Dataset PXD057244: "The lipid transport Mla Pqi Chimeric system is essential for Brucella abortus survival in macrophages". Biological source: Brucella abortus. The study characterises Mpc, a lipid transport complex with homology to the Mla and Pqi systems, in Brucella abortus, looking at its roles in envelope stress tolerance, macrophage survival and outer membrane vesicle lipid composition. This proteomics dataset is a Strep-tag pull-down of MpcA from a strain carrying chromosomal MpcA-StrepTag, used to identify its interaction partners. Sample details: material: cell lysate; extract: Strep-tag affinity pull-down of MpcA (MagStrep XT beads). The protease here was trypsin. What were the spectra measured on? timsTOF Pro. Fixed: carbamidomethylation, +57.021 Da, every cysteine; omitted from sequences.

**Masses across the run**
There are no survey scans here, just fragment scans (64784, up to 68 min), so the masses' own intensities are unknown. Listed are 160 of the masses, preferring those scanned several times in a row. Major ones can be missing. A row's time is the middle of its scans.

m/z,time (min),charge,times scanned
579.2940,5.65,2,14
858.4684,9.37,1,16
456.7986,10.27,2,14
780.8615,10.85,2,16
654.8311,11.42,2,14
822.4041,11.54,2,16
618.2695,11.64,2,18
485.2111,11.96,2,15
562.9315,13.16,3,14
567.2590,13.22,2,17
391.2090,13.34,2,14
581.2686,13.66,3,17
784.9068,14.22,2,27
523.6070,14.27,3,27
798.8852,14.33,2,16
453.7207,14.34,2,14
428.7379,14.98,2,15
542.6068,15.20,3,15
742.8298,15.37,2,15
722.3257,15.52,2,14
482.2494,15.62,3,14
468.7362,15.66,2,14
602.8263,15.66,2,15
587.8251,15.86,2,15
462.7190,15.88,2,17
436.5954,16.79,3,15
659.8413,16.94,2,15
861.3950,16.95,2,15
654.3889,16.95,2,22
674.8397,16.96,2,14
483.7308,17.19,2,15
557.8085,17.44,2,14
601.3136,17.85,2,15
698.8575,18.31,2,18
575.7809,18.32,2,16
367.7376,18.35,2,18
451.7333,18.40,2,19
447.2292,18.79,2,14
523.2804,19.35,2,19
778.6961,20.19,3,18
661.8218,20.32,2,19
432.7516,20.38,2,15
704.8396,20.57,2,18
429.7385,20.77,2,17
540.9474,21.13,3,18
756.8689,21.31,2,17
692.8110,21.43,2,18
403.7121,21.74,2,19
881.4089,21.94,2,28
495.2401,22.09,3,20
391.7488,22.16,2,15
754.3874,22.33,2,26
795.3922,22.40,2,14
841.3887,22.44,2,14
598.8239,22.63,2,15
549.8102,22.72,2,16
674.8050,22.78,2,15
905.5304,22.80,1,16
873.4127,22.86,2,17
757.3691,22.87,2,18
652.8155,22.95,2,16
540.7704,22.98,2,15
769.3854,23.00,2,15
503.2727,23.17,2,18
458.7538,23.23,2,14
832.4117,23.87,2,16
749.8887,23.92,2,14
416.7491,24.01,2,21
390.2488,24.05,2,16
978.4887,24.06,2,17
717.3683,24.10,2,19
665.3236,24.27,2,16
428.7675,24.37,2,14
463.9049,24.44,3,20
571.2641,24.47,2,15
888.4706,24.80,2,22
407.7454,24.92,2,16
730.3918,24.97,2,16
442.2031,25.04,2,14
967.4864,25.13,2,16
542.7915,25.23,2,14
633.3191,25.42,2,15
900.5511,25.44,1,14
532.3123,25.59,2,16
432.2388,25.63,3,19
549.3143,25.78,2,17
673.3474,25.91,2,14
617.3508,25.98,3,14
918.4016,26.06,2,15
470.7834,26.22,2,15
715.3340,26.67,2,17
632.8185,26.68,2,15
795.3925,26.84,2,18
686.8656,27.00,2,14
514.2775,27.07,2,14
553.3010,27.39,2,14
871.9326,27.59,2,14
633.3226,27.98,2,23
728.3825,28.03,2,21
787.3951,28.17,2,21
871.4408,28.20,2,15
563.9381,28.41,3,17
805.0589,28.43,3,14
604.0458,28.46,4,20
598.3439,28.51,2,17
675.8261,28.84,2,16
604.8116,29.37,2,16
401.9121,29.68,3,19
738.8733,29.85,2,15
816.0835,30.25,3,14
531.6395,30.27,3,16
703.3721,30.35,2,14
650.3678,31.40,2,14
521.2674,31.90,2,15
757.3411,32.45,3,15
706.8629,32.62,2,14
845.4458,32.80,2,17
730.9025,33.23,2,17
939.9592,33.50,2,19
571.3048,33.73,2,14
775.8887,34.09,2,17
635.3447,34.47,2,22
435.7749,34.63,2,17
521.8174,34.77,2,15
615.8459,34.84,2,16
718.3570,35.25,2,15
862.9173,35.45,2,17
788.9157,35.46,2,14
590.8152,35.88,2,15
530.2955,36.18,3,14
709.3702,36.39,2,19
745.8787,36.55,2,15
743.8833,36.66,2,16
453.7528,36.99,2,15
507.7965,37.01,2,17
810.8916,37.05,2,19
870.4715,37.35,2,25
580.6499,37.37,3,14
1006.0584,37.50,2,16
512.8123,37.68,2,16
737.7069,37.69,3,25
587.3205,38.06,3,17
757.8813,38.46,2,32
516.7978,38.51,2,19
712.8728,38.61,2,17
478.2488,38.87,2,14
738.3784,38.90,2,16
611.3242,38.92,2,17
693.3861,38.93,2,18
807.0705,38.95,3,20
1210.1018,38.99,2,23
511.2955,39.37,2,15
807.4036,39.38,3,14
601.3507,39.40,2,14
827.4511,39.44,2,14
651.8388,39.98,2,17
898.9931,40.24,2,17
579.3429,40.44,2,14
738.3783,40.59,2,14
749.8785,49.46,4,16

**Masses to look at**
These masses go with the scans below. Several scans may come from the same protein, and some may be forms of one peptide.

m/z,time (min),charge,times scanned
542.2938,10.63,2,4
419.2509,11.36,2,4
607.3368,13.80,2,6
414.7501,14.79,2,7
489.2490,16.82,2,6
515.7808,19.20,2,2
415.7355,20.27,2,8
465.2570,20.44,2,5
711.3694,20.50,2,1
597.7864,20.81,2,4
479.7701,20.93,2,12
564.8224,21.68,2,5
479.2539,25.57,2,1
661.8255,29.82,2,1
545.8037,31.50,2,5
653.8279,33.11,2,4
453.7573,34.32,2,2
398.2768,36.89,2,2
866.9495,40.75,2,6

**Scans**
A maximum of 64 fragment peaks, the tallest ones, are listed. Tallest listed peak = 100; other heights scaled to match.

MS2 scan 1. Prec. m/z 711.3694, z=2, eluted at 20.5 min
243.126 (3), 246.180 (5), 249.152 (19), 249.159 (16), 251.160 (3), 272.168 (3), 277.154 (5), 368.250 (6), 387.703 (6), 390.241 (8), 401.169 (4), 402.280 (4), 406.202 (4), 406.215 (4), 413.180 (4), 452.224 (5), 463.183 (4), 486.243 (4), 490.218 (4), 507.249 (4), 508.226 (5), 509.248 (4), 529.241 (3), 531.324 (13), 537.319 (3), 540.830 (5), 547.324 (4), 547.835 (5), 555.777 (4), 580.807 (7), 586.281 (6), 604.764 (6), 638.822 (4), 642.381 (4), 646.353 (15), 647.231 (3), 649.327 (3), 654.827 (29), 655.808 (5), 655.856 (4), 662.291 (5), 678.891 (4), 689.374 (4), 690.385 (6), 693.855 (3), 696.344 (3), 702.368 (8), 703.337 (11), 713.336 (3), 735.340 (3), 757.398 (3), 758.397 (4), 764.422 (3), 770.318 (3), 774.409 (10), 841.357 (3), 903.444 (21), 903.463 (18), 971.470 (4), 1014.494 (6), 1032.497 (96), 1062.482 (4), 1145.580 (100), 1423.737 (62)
Suggested sequence: LYLEEQDERVK (prob. 0.99)
Source protein: Alanine--tRNA ligase (alaS, Q57CU0)
Peak labels: 246.180 is y2, 249.159 is a2, 277.154 is b2, 387.703 is y6²⁺, 390.241 is b3, 402.280 is y3, 452.224 is y7²⁺, 531.324 is y4, 646.353 is y5, 654.827 is y10²⁺, 702.368 is prec-H2O²⁺, 757.398 is y6-NH3, 774.409 is y6, 903.444 is y7, 1014.494 is y8-H2O, 1032.497 is y8, 1145.580 is y9

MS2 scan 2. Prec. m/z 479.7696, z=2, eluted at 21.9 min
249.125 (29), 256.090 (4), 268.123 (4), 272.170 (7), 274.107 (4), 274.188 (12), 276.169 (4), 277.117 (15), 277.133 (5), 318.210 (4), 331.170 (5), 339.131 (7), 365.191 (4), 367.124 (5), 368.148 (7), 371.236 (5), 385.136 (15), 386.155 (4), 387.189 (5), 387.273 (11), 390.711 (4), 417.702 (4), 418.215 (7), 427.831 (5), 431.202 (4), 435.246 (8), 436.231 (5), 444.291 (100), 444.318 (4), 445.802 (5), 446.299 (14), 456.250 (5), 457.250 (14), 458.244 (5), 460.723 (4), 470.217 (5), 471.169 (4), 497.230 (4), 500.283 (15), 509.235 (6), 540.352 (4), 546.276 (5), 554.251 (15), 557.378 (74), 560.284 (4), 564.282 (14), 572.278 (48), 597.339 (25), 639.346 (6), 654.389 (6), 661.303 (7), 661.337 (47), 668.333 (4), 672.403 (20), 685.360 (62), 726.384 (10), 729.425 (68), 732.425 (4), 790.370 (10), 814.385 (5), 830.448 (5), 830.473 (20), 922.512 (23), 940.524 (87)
Suggested sequence: QTGDIGLVR (prob. 0.99)
Source protein: Alanine--tRNA ligase (alaS, Q57CU0)
Peak labels: 274.188 is y2, 385.136 is b4-NH3, 387.189 is int(TGDI), 387.273 is y3, 444.291 is y4, 497.230 is b5-H2O, 540.352 is y5-NH3, 554.251 is b6-H2O, 557.378 is y5, 654.389 is y6-H2O, 668.333 is b7-NH3, 672.403 is y6, 685.360 is b7, 729.425 is y7, 830.473 is y8

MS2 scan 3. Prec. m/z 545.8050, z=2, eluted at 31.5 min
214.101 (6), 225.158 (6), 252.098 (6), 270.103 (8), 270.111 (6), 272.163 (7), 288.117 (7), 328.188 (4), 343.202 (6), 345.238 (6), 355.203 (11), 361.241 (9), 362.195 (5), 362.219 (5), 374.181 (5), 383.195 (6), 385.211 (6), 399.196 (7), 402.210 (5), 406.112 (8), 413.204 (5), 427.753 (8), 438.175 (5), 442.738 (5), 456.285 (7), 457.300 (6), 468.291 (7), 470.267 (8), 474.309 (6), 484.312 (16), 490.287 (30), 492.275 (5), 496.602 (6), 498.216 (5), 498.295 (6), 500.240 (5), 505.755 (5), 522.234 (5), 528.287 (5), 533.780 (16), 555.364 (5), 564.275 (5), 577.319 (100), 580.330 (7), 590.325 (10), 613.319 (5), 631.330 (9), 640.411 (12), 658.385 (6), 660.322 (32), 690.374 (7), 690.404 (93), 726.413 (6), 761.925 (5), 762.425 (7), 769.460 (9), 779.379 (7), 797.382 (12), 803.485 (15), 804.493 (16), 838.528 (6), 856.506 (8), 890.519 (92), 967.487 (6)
Suggested sequence: AESLISETLK (prob. 0.99)
Source protein: Alanine--tRNA ligase (alaS, Q57CU0)
Peak labels: 270.111 is b3-H2O, 288.117 is b3, 361.241 is y3, 383.195 is b4-H2O, 490.287 is y4, 577.319 is y5, 690.404 is y6, 803.485 is y7, 890.519 is y8
Likely co-fragmented peptide: LKVDLVGLHPDTAEK, charge 3, m/z 545.64; its peaks: 456.285 is b4, 660.322 is y6, 797.382 is y7, 967.487 is y9

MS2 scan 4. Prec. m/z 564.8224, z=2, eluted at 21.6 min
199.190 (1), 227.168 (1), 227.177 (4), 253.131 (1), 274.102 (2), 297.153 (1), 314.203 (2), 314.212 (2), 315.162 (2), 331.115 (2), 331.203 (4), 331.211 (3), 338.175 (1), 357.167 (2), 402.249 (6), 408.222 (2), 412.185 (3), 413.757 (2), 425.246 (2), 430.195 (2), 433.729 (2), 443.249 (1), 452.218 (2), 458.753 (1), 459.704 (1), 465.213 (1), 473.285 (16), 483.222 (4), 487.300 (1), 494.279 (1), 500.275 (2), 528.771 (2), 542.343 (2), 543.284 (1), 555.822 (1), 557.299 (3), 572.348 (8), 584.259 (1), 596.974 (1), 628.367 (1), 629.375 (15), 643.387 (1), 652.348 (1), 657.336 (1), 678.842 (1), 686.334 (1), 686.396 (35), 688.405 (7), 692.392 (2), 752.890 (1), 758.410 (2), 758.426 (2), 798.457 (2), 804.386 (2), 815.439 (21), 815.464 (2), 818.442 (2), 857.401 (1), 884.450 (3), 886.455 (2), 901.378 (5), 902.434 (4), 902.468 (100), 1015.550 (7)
Suggested sequence: IISEGGVAAGVR (prob. 0.99)
Source protein: Alanine--tRNA ligase (alaS, Q57CU0)
Peak labels: 227.177 is b2, 274.102 is int(SEG), 314.203 is b3, 331.211 is y3, 402.249 is y4, 408.222 is y9²⁺, 425.246 is b4-H2O, 443.249 is b4, 473.285 is y5, 500.275 is b5, 555.822 is prec-H2O²⁺, 557.299 is b6, 572.348 is y6, 629.375 is y7, 686.396 is y8, 815.439 is y9, 884.450 is y10-H2O, 902.468 is y10, 1015.550 is y11

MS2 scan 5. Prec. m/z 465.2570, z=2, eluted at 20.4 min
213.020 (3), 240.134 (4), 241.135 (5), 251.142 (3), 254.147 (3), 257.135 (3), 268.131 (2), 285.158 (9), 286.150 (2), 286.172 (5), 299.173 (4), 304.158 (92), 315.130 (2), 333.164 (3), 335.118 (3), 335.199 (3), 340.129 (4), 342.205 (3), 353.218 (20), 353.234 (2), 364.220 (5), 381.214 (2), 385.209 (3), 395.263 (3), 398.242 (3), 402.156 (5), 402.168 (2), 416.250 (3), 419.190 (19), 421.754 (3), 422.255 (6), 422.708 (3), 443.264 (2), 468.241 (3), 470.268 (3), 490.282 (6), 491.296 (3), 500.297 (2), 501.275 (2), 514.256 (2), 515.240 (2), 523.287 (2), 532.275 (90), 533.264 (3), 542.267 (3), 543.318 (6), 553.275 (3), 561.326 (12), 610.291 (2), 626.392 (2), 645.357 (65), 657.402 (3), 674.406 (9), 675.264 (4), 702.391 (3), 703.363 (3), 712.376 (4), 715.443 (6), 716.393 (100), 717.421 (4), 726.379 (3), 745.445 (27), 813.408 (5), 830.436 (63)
Suggested sequence: VNALIDER (prob. 0.99)
Source protein: Alanine--tRNA ligase (alaS, Q57CU0)
Peak labels: 268.131 is b3-NH3, 285.158 is b3, 286.150 is y2-H2O, 299.173 is int(NAL), 304.158 is y2, 342.205 is int(LID), 381.214 is b4-NH3, 398.242 is b4, 402.156 is y3-NH3, 419.190 is y3, 514.256 is y4-H2O, 515.240 is y4-NH3, 532.275 is y4, 645.357 is y5, 716.393 is y6, 813.408 is y7-NH3, 830.436 is y7

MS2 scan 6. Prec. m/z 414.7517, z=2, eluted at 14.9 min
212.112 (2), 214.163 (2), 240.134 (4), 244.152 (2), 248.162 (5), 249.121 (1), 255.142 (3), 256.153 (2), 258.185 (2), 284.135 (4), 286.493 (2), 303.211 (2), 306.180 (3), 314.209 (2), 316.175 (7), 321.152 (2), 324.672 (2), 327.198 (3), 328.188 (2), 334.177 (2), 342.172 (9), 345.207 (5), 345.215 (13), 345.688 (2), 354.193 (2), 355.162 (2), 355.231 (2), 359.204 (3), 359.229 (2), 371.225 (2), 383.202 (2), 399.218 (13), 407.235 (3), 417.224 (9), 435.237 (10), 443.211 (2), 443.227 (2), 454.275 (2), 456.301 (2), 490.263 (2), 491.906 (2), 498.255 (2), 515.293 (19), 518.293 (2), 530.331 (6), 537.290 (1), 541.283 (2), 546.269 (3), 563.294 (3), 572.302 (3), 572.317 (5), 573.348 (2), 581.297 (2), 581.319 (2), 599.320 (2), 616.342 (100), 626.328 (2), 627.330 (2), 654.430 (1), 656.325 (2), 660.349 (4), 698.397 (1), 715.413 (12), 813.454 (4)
Suggested sequence: IVTGVSPR (prob. 0.99)
Source protein: Alanine--tRNA ligase (alaS, Q57CU0)
Peak labels: 255.142 is y2-NH3, 314.209 is b3, 342.172 is y3-NH3, 359.204 is y3, 371.225 is b4, 515.293 is y5, 599.320 is y6-NH3, 616.342 is y6, 715.413 is y7

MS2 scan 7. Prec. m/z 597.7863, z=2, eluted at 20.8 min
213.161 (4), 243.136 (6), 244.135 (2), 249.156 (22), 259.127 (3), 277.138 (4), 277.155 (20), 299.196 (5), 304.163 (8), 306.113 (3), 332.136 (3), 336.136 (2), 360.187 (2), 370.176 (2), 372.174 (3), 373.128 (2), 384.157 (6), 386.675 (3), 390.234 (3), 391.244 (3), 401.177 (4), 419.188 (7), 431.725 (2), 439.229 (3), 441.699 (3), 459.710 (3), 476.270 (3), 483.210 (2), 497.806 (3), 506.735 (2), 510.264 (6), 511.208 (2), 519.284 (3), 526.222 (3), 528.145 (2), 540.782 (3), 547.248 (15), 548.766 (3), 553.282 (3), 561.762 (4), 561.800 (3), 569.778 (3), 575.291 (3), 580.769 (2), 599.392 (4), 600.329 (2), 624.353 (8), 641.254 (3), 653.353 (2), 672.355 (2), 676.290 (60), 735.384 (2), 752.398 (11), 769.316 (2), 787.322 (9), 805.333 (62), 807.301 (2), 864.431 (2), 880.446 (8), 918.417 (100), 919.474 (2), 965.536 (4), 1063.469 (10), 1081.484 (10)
Relative to scan 1, this peptide measures about 227.17 Da lighter. Shared peaks include scan 1's b2 and b3. Moved by the same mass: scan 1's y4 to 304.163 (y2 here), y5 to 419.188 (y3 here), y6 to 547.248 (y4 here), y7 to 676.290 (y5 here), y8 to 805.333 (y6 here).
Suggested sequence: LYLEEQDER (prob. 0.99)
Source protein: Alanine--tRNA ligase (alaS, Q57CU0)
Peak labels: 243.136 is int(LE), 249.156 is a2, 277.155 is b2, 304.163 is y2, 372.174 is int(LEE), 390.234 is b3, 401.177 is y3-H2O, 419.188 is y3, 459.710 is y7²⁺, 519.284 is b4, 547.248 is y4, 676.290 is y5, 787.322 is y6-H2O, 805.333 is y6, 918.417 is y7, 1063.469 is y8-H2O, 1081.484 is y8

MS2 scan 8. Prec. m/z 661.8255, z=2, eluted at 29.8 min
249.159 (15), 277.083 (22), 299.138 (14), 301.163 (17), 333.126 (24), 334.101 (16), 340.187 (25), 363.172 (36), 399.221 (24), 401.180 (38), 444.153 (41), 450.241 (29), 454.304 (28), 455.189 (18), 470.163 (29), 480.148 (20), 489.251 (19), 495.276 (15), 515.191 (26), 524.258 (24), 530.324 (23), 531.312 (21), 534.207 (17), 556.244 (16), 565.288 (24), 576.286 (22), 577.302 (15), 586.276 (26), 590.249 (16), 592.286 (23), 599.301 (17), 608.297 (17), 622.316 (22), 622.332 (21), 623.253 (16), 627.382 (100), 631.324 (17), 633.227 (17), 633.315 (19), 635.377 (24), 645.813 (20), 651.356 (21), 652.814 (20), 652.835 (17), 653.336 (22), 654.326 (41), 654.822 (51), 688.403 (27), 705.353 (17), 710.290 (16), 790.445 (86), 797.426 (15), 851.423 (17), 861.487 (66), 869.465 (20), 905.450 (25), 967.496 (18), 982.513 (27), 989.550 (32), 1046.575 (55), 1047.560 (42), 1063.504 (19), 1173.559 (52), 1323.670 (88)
Suggested sequence: EM(+15.99)GQAYPELIR (prob. 0.99)
Source protein: Alanine--tRNA ligase (alaS, Q57CU0)
Peak labels: 277.083 is b2, 334.101 is b3, 340.187 is int(PEL), 444.153 is b4-H2O, 495.276 is y8²⁺, 515.191 is b5-H2O, 530.324 is y4, 627.382 is y5, 652.814 is prec-H2O²⁺, 790.445 is y6, 861.487 is y7, 989.550 is y8, 1046.575 is y9

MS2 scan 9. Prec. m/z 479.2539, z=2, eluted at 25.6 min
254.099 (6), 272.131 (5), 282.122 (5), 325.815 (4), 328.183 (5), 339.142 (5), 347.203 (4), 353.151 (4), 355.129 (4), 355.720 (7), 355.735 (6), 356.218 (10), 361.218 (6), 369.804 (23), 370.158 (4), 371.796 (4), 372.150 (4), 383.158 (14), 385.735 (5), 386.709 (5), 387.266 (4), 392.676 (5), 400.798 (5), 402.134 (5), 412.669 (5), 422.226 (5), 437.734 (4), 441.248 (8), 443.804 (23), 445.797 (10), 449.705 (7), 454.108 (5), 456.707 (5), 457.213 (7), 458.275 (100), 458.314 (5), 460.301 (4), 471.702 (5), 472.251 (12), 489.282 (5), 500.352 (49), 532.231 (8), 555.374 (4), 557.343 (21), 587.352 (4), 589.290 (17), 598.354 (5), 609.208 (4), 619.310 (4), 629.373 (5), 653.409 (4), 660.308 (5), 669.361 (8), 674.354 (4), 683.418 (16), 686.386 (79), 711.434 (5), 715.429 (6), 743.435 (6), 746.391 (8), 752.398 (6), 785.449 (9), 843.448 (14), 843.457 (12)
Suggested sequence: DGVEVPSVR (prob. 0.99)
Source protein: Alanine--tRNA ligase (alaS, Q57CU0)
Peak labels: 361.218 is y3, 383.158 is b4-H2O, 441.248 is y4-NH3, 458.275 is y4, 557.343 is y5, 669.361 is y6-NH3, 686.386 is y6, 785.449 is y7

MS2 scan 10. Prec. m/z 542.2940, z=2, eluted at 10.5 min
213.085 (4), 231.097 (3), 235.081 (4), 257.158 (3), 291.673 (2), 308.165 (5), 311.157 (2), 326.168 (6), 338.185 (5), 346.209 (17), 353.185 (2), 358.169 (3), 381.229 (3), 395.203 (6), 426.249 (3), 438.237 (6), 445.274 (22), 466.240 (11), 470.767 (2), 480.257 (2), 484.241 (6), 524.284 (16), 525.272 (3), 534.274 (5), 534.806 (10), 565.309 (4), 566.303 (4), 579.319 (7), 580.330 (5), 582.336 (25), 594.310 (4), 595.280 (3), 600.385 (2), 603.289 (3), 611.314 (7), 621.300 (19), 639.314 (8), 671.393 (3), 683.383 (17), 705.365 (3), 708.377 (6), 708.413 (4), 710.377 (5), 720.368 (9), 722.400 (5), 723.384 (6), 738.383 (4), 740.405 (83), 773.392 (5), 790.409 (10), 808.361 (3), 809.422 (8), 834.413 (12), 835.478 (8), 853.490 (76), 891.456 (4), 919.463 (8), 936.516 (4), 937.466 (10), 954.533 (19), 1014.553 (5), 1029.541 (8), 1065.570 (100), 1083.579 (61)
Suggested sequence: ETLGTHVAQK (prob. 0.99)
Source protein: Alanine--tRNA ligase (alaS, Q57CU0)
Peak labels: 213.085 is b2-H2O, 231.097 is b2, 291.673 is y5²⁺, 311.157 is b6-H2O²⁺, 326.168 is b3-H2O, 338.185 is int(THV), 346.209 is y3, 395.203 is int(GTHV), 445.274 is y4, 484.241 is b5-H2O, 565.309 is y5-NH3, 582.336 is y5, 611.314 is a6, 621.300 is b6-H2O, 639.314 is b6, 683.383 is y6, 720.368 is b7-H2O, 722.400 is y7-H2O, 723.384 is y7-NH3, 738.383 is b7, 740.405 is y7, 809.422 is b8, 835.478 is y8-H2O, 853.490 is y8, 919.463 is b9-H2O, 936.516 is y9-H2O, 937.466 is b9, 954.533 is y9, 1083.579 is prec

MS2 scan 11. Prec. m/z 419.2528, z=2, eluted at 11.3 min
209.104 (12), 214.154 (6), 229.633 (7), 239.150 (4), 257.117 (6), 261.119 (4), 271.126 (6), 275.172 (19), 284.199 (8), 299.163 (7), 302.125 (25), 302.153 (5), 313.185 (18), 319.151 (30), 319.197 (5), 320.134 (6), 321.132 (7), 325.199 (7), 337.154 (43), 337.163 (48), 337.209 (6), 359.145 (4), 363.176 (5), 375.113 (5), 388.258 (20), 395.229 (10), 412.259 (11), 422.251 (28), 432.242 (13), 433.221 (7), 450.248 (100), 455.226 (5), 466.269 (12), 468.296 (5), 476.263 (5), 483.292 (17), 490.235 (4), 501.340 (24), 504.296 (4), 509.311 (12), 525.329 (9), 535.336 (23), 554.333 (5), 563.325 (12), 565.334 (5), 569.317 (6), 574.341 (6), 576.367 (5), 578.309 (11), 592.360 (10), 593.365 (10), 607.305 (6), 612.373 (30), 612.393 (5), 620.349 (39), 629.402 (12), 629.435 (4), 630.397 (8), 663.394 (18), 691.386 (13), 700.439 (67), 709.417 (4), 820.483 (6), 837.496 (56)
Suggested sequence: HAQLLGAK (prob. 0.99)
Source protein: Alanine--tRNA ligase (alaS, Q57CU0)
Peak labels: 209.104 is b2, 275.172 is y3, 284.199 is int(LLG), 313.185 is int(AQL), 319.151 is b3-H2O, 320.134 is b3-NH3, 337.163 is b3, 388.258 is y4, 412.259 is int(QLLG), 422.251 is a4, 432.242 is b4-H2O, 433.221 is b4-NH3, 450.248 is b4, 501.340 is y5, 535.336 is a5, 563.325 is b5, 592.360 is a6, 612.373 is y6-NH3, 620.349 is b6, 629.402 is y6, 663.394 is a7, 691.386 is b7, 700.439 is y7, 837.496 is prec

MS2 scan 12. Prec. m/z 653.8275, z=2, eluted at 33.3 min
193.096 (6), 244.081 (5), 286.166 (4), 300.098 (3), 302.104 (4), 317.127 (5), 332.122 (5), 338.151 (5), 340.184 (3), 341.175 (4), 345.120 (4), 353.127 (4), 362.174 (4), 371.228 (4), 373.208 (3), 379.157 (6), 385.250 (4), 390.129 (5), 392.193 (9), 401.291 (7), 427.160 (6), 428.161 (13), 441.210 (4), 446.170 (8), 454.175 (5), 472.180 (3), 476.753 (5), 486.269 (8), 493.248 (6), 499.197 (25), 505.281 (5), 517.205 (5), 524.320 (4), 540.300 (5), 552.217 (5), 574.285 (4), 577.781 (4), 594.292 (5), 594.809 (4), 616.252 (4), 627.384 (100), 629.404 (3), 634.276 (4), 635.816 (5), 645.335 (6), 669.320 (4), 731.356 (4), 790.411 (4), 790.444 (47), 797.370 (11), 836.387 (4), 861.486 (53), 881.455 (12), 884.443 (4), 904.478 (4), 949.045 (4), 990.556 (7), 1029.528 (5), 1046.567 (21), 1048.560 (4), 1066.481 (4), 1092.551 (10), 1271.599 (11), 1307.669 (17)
Against scan 8, this peptide measures about 16.00 Da lighter. Recurring here: scan 8's y5, y6, y7 and y9.
Suggested sequence: EMGQAYPELIR (prob. 0.99)
Source protein: Alanine--tRNA ligase (alaS, Q57CU0)
Peak labels: 300.098 is b3-H2O, 317.127 is int(MGQ), 401.291 is y3, 428.161 is b4-H2O, 446.170 is b4, 486.269 is y8-H2O²⁺, 499.197 is b5-H2O, 517.205 is b5, 627.384 is y5, 790.444 is y6, 861.486 is y7, 1029.528 is y9-NH3, 1046.567 is y9

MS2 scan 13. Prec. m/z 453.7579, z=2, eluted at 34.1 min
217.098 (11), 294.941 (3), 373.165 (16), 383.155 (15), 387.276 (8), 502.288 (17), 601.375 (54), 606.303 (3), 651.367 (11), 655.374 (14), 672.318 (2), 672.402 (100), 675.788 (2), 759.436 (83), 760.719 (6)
Suggested sequence: FSAVDLVR (prob. 0.99)
Source protein: Alanine--tRNA ligase (alaS, Q57CU0)
Peak labels: 217.098 is b2-H2O, 387.276 is y3, 601.375 is y5, 655.374 is y6-NH3, 672.402 is y6, 759.436 is y7

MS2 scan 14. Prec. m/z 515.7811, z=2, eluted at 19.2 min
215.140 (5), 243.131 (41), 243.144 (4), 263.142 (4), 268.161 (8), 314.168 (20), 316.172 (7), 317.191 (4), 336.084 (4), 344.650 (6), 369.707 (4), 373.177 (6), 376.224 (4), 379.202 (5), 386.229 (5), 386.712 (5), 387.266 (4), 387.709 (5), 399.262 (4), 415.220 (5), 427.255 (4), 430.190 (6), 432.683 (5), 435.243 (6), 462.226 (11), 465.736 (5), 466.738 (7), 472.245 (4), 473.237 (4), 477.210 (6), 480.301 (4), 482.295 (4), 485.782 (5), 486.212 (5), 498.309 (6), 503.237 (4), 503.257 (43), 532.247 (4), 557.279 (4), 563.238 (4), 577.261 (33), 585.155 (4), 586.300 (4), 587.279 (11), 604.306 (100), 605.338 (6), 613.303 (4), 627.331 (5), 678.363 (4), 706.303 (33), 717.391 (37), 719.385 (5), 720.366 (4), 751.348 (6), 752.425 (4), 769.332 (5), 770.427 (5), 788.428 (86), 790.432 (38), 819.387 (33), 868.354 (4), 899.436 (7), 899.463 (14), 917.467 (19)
Suggested sequence: LEALTGEAAR (prob. 0.99)
Source protein: Alanine--tRNA ligase (alaS, Q57CU0)
Peak labels: 215.140 is a2, 243.131 is b2, 314.168 is b3, 317.191 is y3, 399.262 is a4, 415.220 is int(EALT), 427.255 is b4, 503.257 is y5, 586.300 is y6-H2O, 587.279 is y6-NH3, 604.306 is y6, 717.391 is y7, 770.427 is y8-H2O, 788.428 is y8, 899.463 is y9-H2O, 917.467 is y9

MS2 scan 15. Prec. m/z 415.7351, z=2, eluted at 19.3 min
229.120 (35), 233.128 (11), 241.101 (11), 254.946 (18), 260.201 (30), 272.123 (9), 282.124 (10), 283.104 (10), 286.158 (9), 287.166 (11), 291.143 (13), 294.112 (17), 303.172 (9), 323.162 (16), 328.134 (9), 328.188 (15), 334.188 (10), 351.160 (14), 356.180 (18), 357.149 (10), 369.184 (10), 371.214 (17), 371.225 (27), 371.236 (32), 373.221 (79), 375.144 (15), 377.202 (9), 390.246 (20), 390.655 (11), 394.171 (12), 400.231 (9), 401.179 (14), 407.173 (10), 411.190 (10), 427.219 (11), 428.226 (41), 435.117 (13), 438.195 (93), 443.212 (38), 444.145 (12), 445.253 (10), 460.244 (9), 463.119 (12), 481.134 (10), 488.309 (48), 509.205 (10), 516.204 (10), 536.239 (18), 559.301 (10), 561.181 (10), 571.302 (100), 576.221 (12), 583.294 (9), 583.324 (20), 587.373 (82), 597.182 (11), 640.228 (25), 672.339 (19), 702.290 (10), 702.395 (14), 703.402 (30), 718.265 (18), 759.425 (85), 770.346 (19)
Suggested sequence: AGDVVELK (prob. 0.99)
Source protein: Alanine--tRNA ligase (alaS, Q57CU0)
Peak labels: 260.201 is y2, 272.123 is int(GDV), 328.188 is int(VVE), 371.214 is y7-H2O²⁺, 371.225 is y3-H2O, 443.212 is int(DVVE), 488.309 is y4, 587.373 is y5, 702.395 is y6, 759.425 is y7

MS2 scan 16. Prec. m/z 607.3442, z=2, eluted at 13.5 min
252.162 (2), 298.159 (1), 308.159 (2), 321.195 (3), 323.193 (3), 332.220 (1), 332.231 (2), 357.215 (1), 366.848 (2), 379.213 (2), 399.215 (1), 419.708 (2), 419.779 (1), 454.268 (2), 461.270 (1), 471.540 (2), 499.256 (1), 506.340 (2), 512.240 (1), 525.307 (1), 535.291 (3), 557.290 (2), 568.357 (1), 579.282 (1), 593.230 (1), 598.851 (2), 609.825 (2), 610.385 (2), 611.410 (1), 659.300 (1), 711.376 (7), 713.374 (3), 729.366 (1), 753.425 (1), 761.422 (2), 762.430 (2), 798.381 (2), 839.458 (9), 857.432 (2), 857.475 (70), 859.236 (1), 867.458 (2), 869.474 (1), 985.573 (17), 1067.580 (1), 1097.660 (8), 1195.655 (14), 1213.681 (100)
Suggested sequence: DLKPLADEGKK (prob. 0.99)
Source protein: Alanine--tRNA ligase (alaS, Q57CU0)
Peak labels: 332.231 is y3, 357.215 is b3, 454.268 is b4, 461.270 is y4, 753.425 is b7, 839.458 is y8-H2O, 857.475 is y8, 985.573 is y9, 1067.580 is b10, 1213.681 is prec

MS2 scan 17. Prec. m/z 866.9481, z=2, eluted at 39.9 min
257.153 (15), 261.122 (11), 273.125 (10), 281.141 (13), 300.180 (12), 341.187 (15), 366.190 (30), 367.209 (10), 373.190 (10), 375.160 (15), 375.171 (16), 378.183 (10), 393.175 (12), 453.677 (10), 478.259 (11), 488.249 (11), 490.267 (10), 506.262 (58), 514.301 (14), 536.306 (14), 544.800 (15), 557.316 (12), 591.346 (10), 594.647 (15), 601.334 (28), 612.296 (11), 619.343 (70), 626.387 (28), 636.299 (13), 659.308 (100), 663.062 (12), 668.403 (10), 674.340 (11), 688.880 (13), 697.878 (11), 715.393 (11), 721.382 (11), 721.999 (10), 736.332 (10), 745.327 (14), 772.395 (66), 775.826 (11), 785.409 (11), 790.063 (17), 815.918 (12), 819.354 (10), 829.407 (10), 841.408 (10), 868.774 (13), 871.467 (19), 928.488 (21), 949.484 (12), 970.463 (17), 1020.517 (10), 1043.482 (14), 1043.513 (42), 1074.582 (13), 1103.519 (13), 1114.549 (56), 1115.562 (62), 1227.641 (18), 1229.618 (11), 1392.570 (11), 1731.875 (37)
Suggested sequence: ASSFLIADGVLPSNEGR (prob. 0.99)
Source protein: Alanine--tRNA ligase (alaS, Q57CU0)
Peak labels: 375.171 is b4-H2O, 393.175 is b4, 488.249 is b5-H2O, 506.262 is b5, 591.346 is a6, 601.334 is b6-H2O, 619.343 is b6, 659.308 is y6, 772.395 is y7, 871.467 is y8, 928.488 is y9, 1043.513 is y10, 1074.582 is b11, 1114.549 is y11, 1227.641 is y12

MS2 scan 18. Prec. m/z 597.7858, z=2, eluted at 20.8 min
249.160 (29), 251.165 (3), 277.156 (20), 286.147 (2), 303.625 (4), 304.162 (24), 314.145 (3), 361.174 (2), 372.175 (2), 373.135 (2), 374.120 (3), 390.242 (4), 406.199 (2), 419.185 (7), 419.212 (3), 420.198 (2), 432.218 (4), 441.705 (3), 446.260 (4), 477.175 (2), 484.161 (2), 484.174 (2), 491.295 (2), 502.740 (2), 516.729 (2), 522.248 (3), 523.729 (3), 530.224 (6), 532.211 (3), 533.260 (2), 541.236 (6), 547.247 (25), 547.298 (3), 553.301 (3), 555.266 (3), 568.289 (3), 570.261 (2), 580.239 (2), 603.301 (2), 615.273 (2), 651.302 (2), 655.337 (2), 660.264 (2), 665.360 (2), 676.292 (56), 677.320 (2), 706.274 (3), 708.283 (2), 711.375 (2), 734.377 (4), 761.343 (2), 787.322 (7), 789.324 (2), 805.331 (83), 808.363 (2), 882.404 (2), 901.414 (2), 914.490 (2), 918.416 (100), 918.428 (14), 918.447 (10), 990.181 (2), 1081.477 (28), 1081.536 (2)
The same precursor as scan 7 and at about the same time. The peaks in common include that scan's b3, y2, y3, y4, y5, y6, y7 and y8.
Suggested sequence: LYLEEQDER (prob. 0.99)
Source protein: Alanine--tRNA ligase (alaS, Q57CU0)
Peak labels: 249.160 is a2, 277.156 is b2, 286.147 is y2-H2O, 304.162 is y2, 372.175 is int(LEE), 373.135 is int(EQD), 390.242 is b3, 406.199 is int(YLE), 419.185 is y3, 530.224 is y4-NH3, 541.236 is y8²⁺, 547.247 is y4, 676.292 is y5, 787.322 is y6-H2O, 805.331 is y6, 918.416 is y7, 1081.477 is y8

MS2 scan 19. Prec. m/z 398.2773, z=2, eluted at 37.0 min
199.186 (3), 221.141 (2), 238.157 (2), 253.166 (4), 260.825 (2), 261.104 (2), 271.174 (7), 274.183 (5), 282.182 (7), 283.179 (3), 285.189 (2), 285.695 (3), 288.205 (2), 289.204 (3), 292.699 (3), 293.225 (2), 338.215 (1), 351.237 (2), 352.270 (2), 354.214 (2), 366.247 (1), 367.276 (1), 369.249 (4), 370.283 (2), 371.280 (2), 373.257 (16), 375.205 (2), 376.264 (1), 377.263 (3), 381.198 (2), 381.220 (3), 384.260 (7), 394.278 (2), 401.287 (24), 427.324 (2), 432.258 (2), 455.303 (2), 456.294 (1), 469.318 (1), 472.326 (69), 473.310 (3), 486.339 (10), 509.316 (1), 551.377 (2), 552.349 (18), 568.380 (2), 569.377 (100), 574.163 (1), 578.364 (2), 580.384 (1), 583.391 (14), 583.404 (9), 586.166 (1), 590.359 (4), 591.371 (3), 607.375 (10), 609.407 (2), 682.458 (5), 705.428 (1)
Suggested sequence: LLPALIR (prob. 0.98)
Source protein: Alanine--tRNA ligase (alaS, Q57CU0)
Peak labels: 271.174 is y2-NH3, 282.182 is int(LPA), 285.189 is y5²⁺, 288.205 is y2, 384.260 is y3-NH3, 401.287 is y3, 455.303 is y4-NH3, 472.326 is y4, 552.349 is y5-NH3, 569.377 is y5, 682.458 is y6

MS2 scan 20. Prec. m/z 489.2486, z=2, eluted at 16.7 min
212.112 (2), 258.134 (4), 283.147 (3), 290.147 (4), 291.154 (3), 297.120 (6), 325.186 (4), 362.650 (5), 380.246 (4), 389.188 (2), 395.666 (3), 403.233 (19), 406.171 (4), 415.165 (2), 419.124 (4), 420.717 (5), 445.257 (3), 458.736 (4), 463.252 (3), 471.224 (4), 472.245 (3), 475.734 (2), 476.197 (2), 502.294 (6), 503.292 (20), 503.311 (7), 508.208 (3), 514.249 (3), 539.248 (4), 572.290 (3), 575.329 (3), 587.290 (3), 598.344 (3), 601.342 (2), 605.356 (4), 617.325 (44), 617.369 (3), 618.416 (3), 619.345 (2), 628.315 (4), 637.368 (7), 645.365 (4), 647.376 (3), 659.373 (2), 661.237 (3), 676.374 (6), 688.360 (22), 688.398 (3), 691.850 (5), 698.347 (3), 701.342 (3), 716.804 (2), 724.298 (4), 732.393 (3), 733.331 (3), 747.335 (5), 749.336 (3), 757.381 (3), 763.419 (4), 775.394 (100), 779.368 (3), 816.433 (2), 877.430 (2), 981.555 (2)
Suggested sequence: TTSADVLDR (prob. 0.99)
Source protein: Alanine--tRNA ligase (alaS, Q57CU0)
Peak labels: 290.147 is y2, 403.233 is y3, 476.197 is b5, 502.294 is y4, 617.325 is y5, 688.360 is b7, 757.381 is y7-H2O, 775.394 is y7

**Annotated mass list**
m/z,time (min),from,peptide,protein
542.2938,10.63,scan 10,ETLGTHVAQK,alaS
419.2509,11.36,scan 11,HAQLLGAK,alaS
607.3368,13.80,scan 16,DLKPLADEGKK,alaS
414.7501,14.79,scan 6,IVTGVSPR,alaS
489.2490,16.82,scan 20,TTSADVLDR,alaS
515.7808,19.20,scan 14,LEALTGEAAR,alaS
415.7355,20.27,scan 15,AGDVVELK,alaS
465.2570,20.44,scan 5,VNALIDER,alaS
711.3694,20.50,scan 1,LYLEEQDERVK,alaS
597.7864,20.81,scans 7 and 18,LYLEEQDER,alaS
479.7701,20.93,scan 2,QTGDIGLVR,alaS
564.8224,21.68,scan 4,IISEGGVAAGVR,alaS
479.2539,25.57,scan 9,DGVEVPSVR,alaS
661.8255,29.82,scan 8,EM(+15.99)GQAYPELIR,alaS
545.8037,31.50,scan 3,AESLISETLK,alaS
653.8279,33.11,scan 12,EMGQAYPELIR,alaS
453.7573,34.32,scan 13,FSAVDLVR,alaS
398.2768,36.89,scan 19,LLPALIR,alaS
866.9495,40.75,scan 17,ASSFLIADGVLPSNEGR,alaS

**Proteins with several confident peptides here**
- Scans 1, 2, 3, 4, 5, 6, 7, 8, 9, 10, 11, 12, 13, 14, 15, 16, 17, 18, 19 and 20: 18 peptides of Alanine--tRNA ligase (alaS, Q57CU0). These scans cover residues 282-298, 312-319, 326-353, 475-483, 544-551, 576-585, 683-703, 705-725, 733-749, 788-806 and 838-845 of its 885 residues.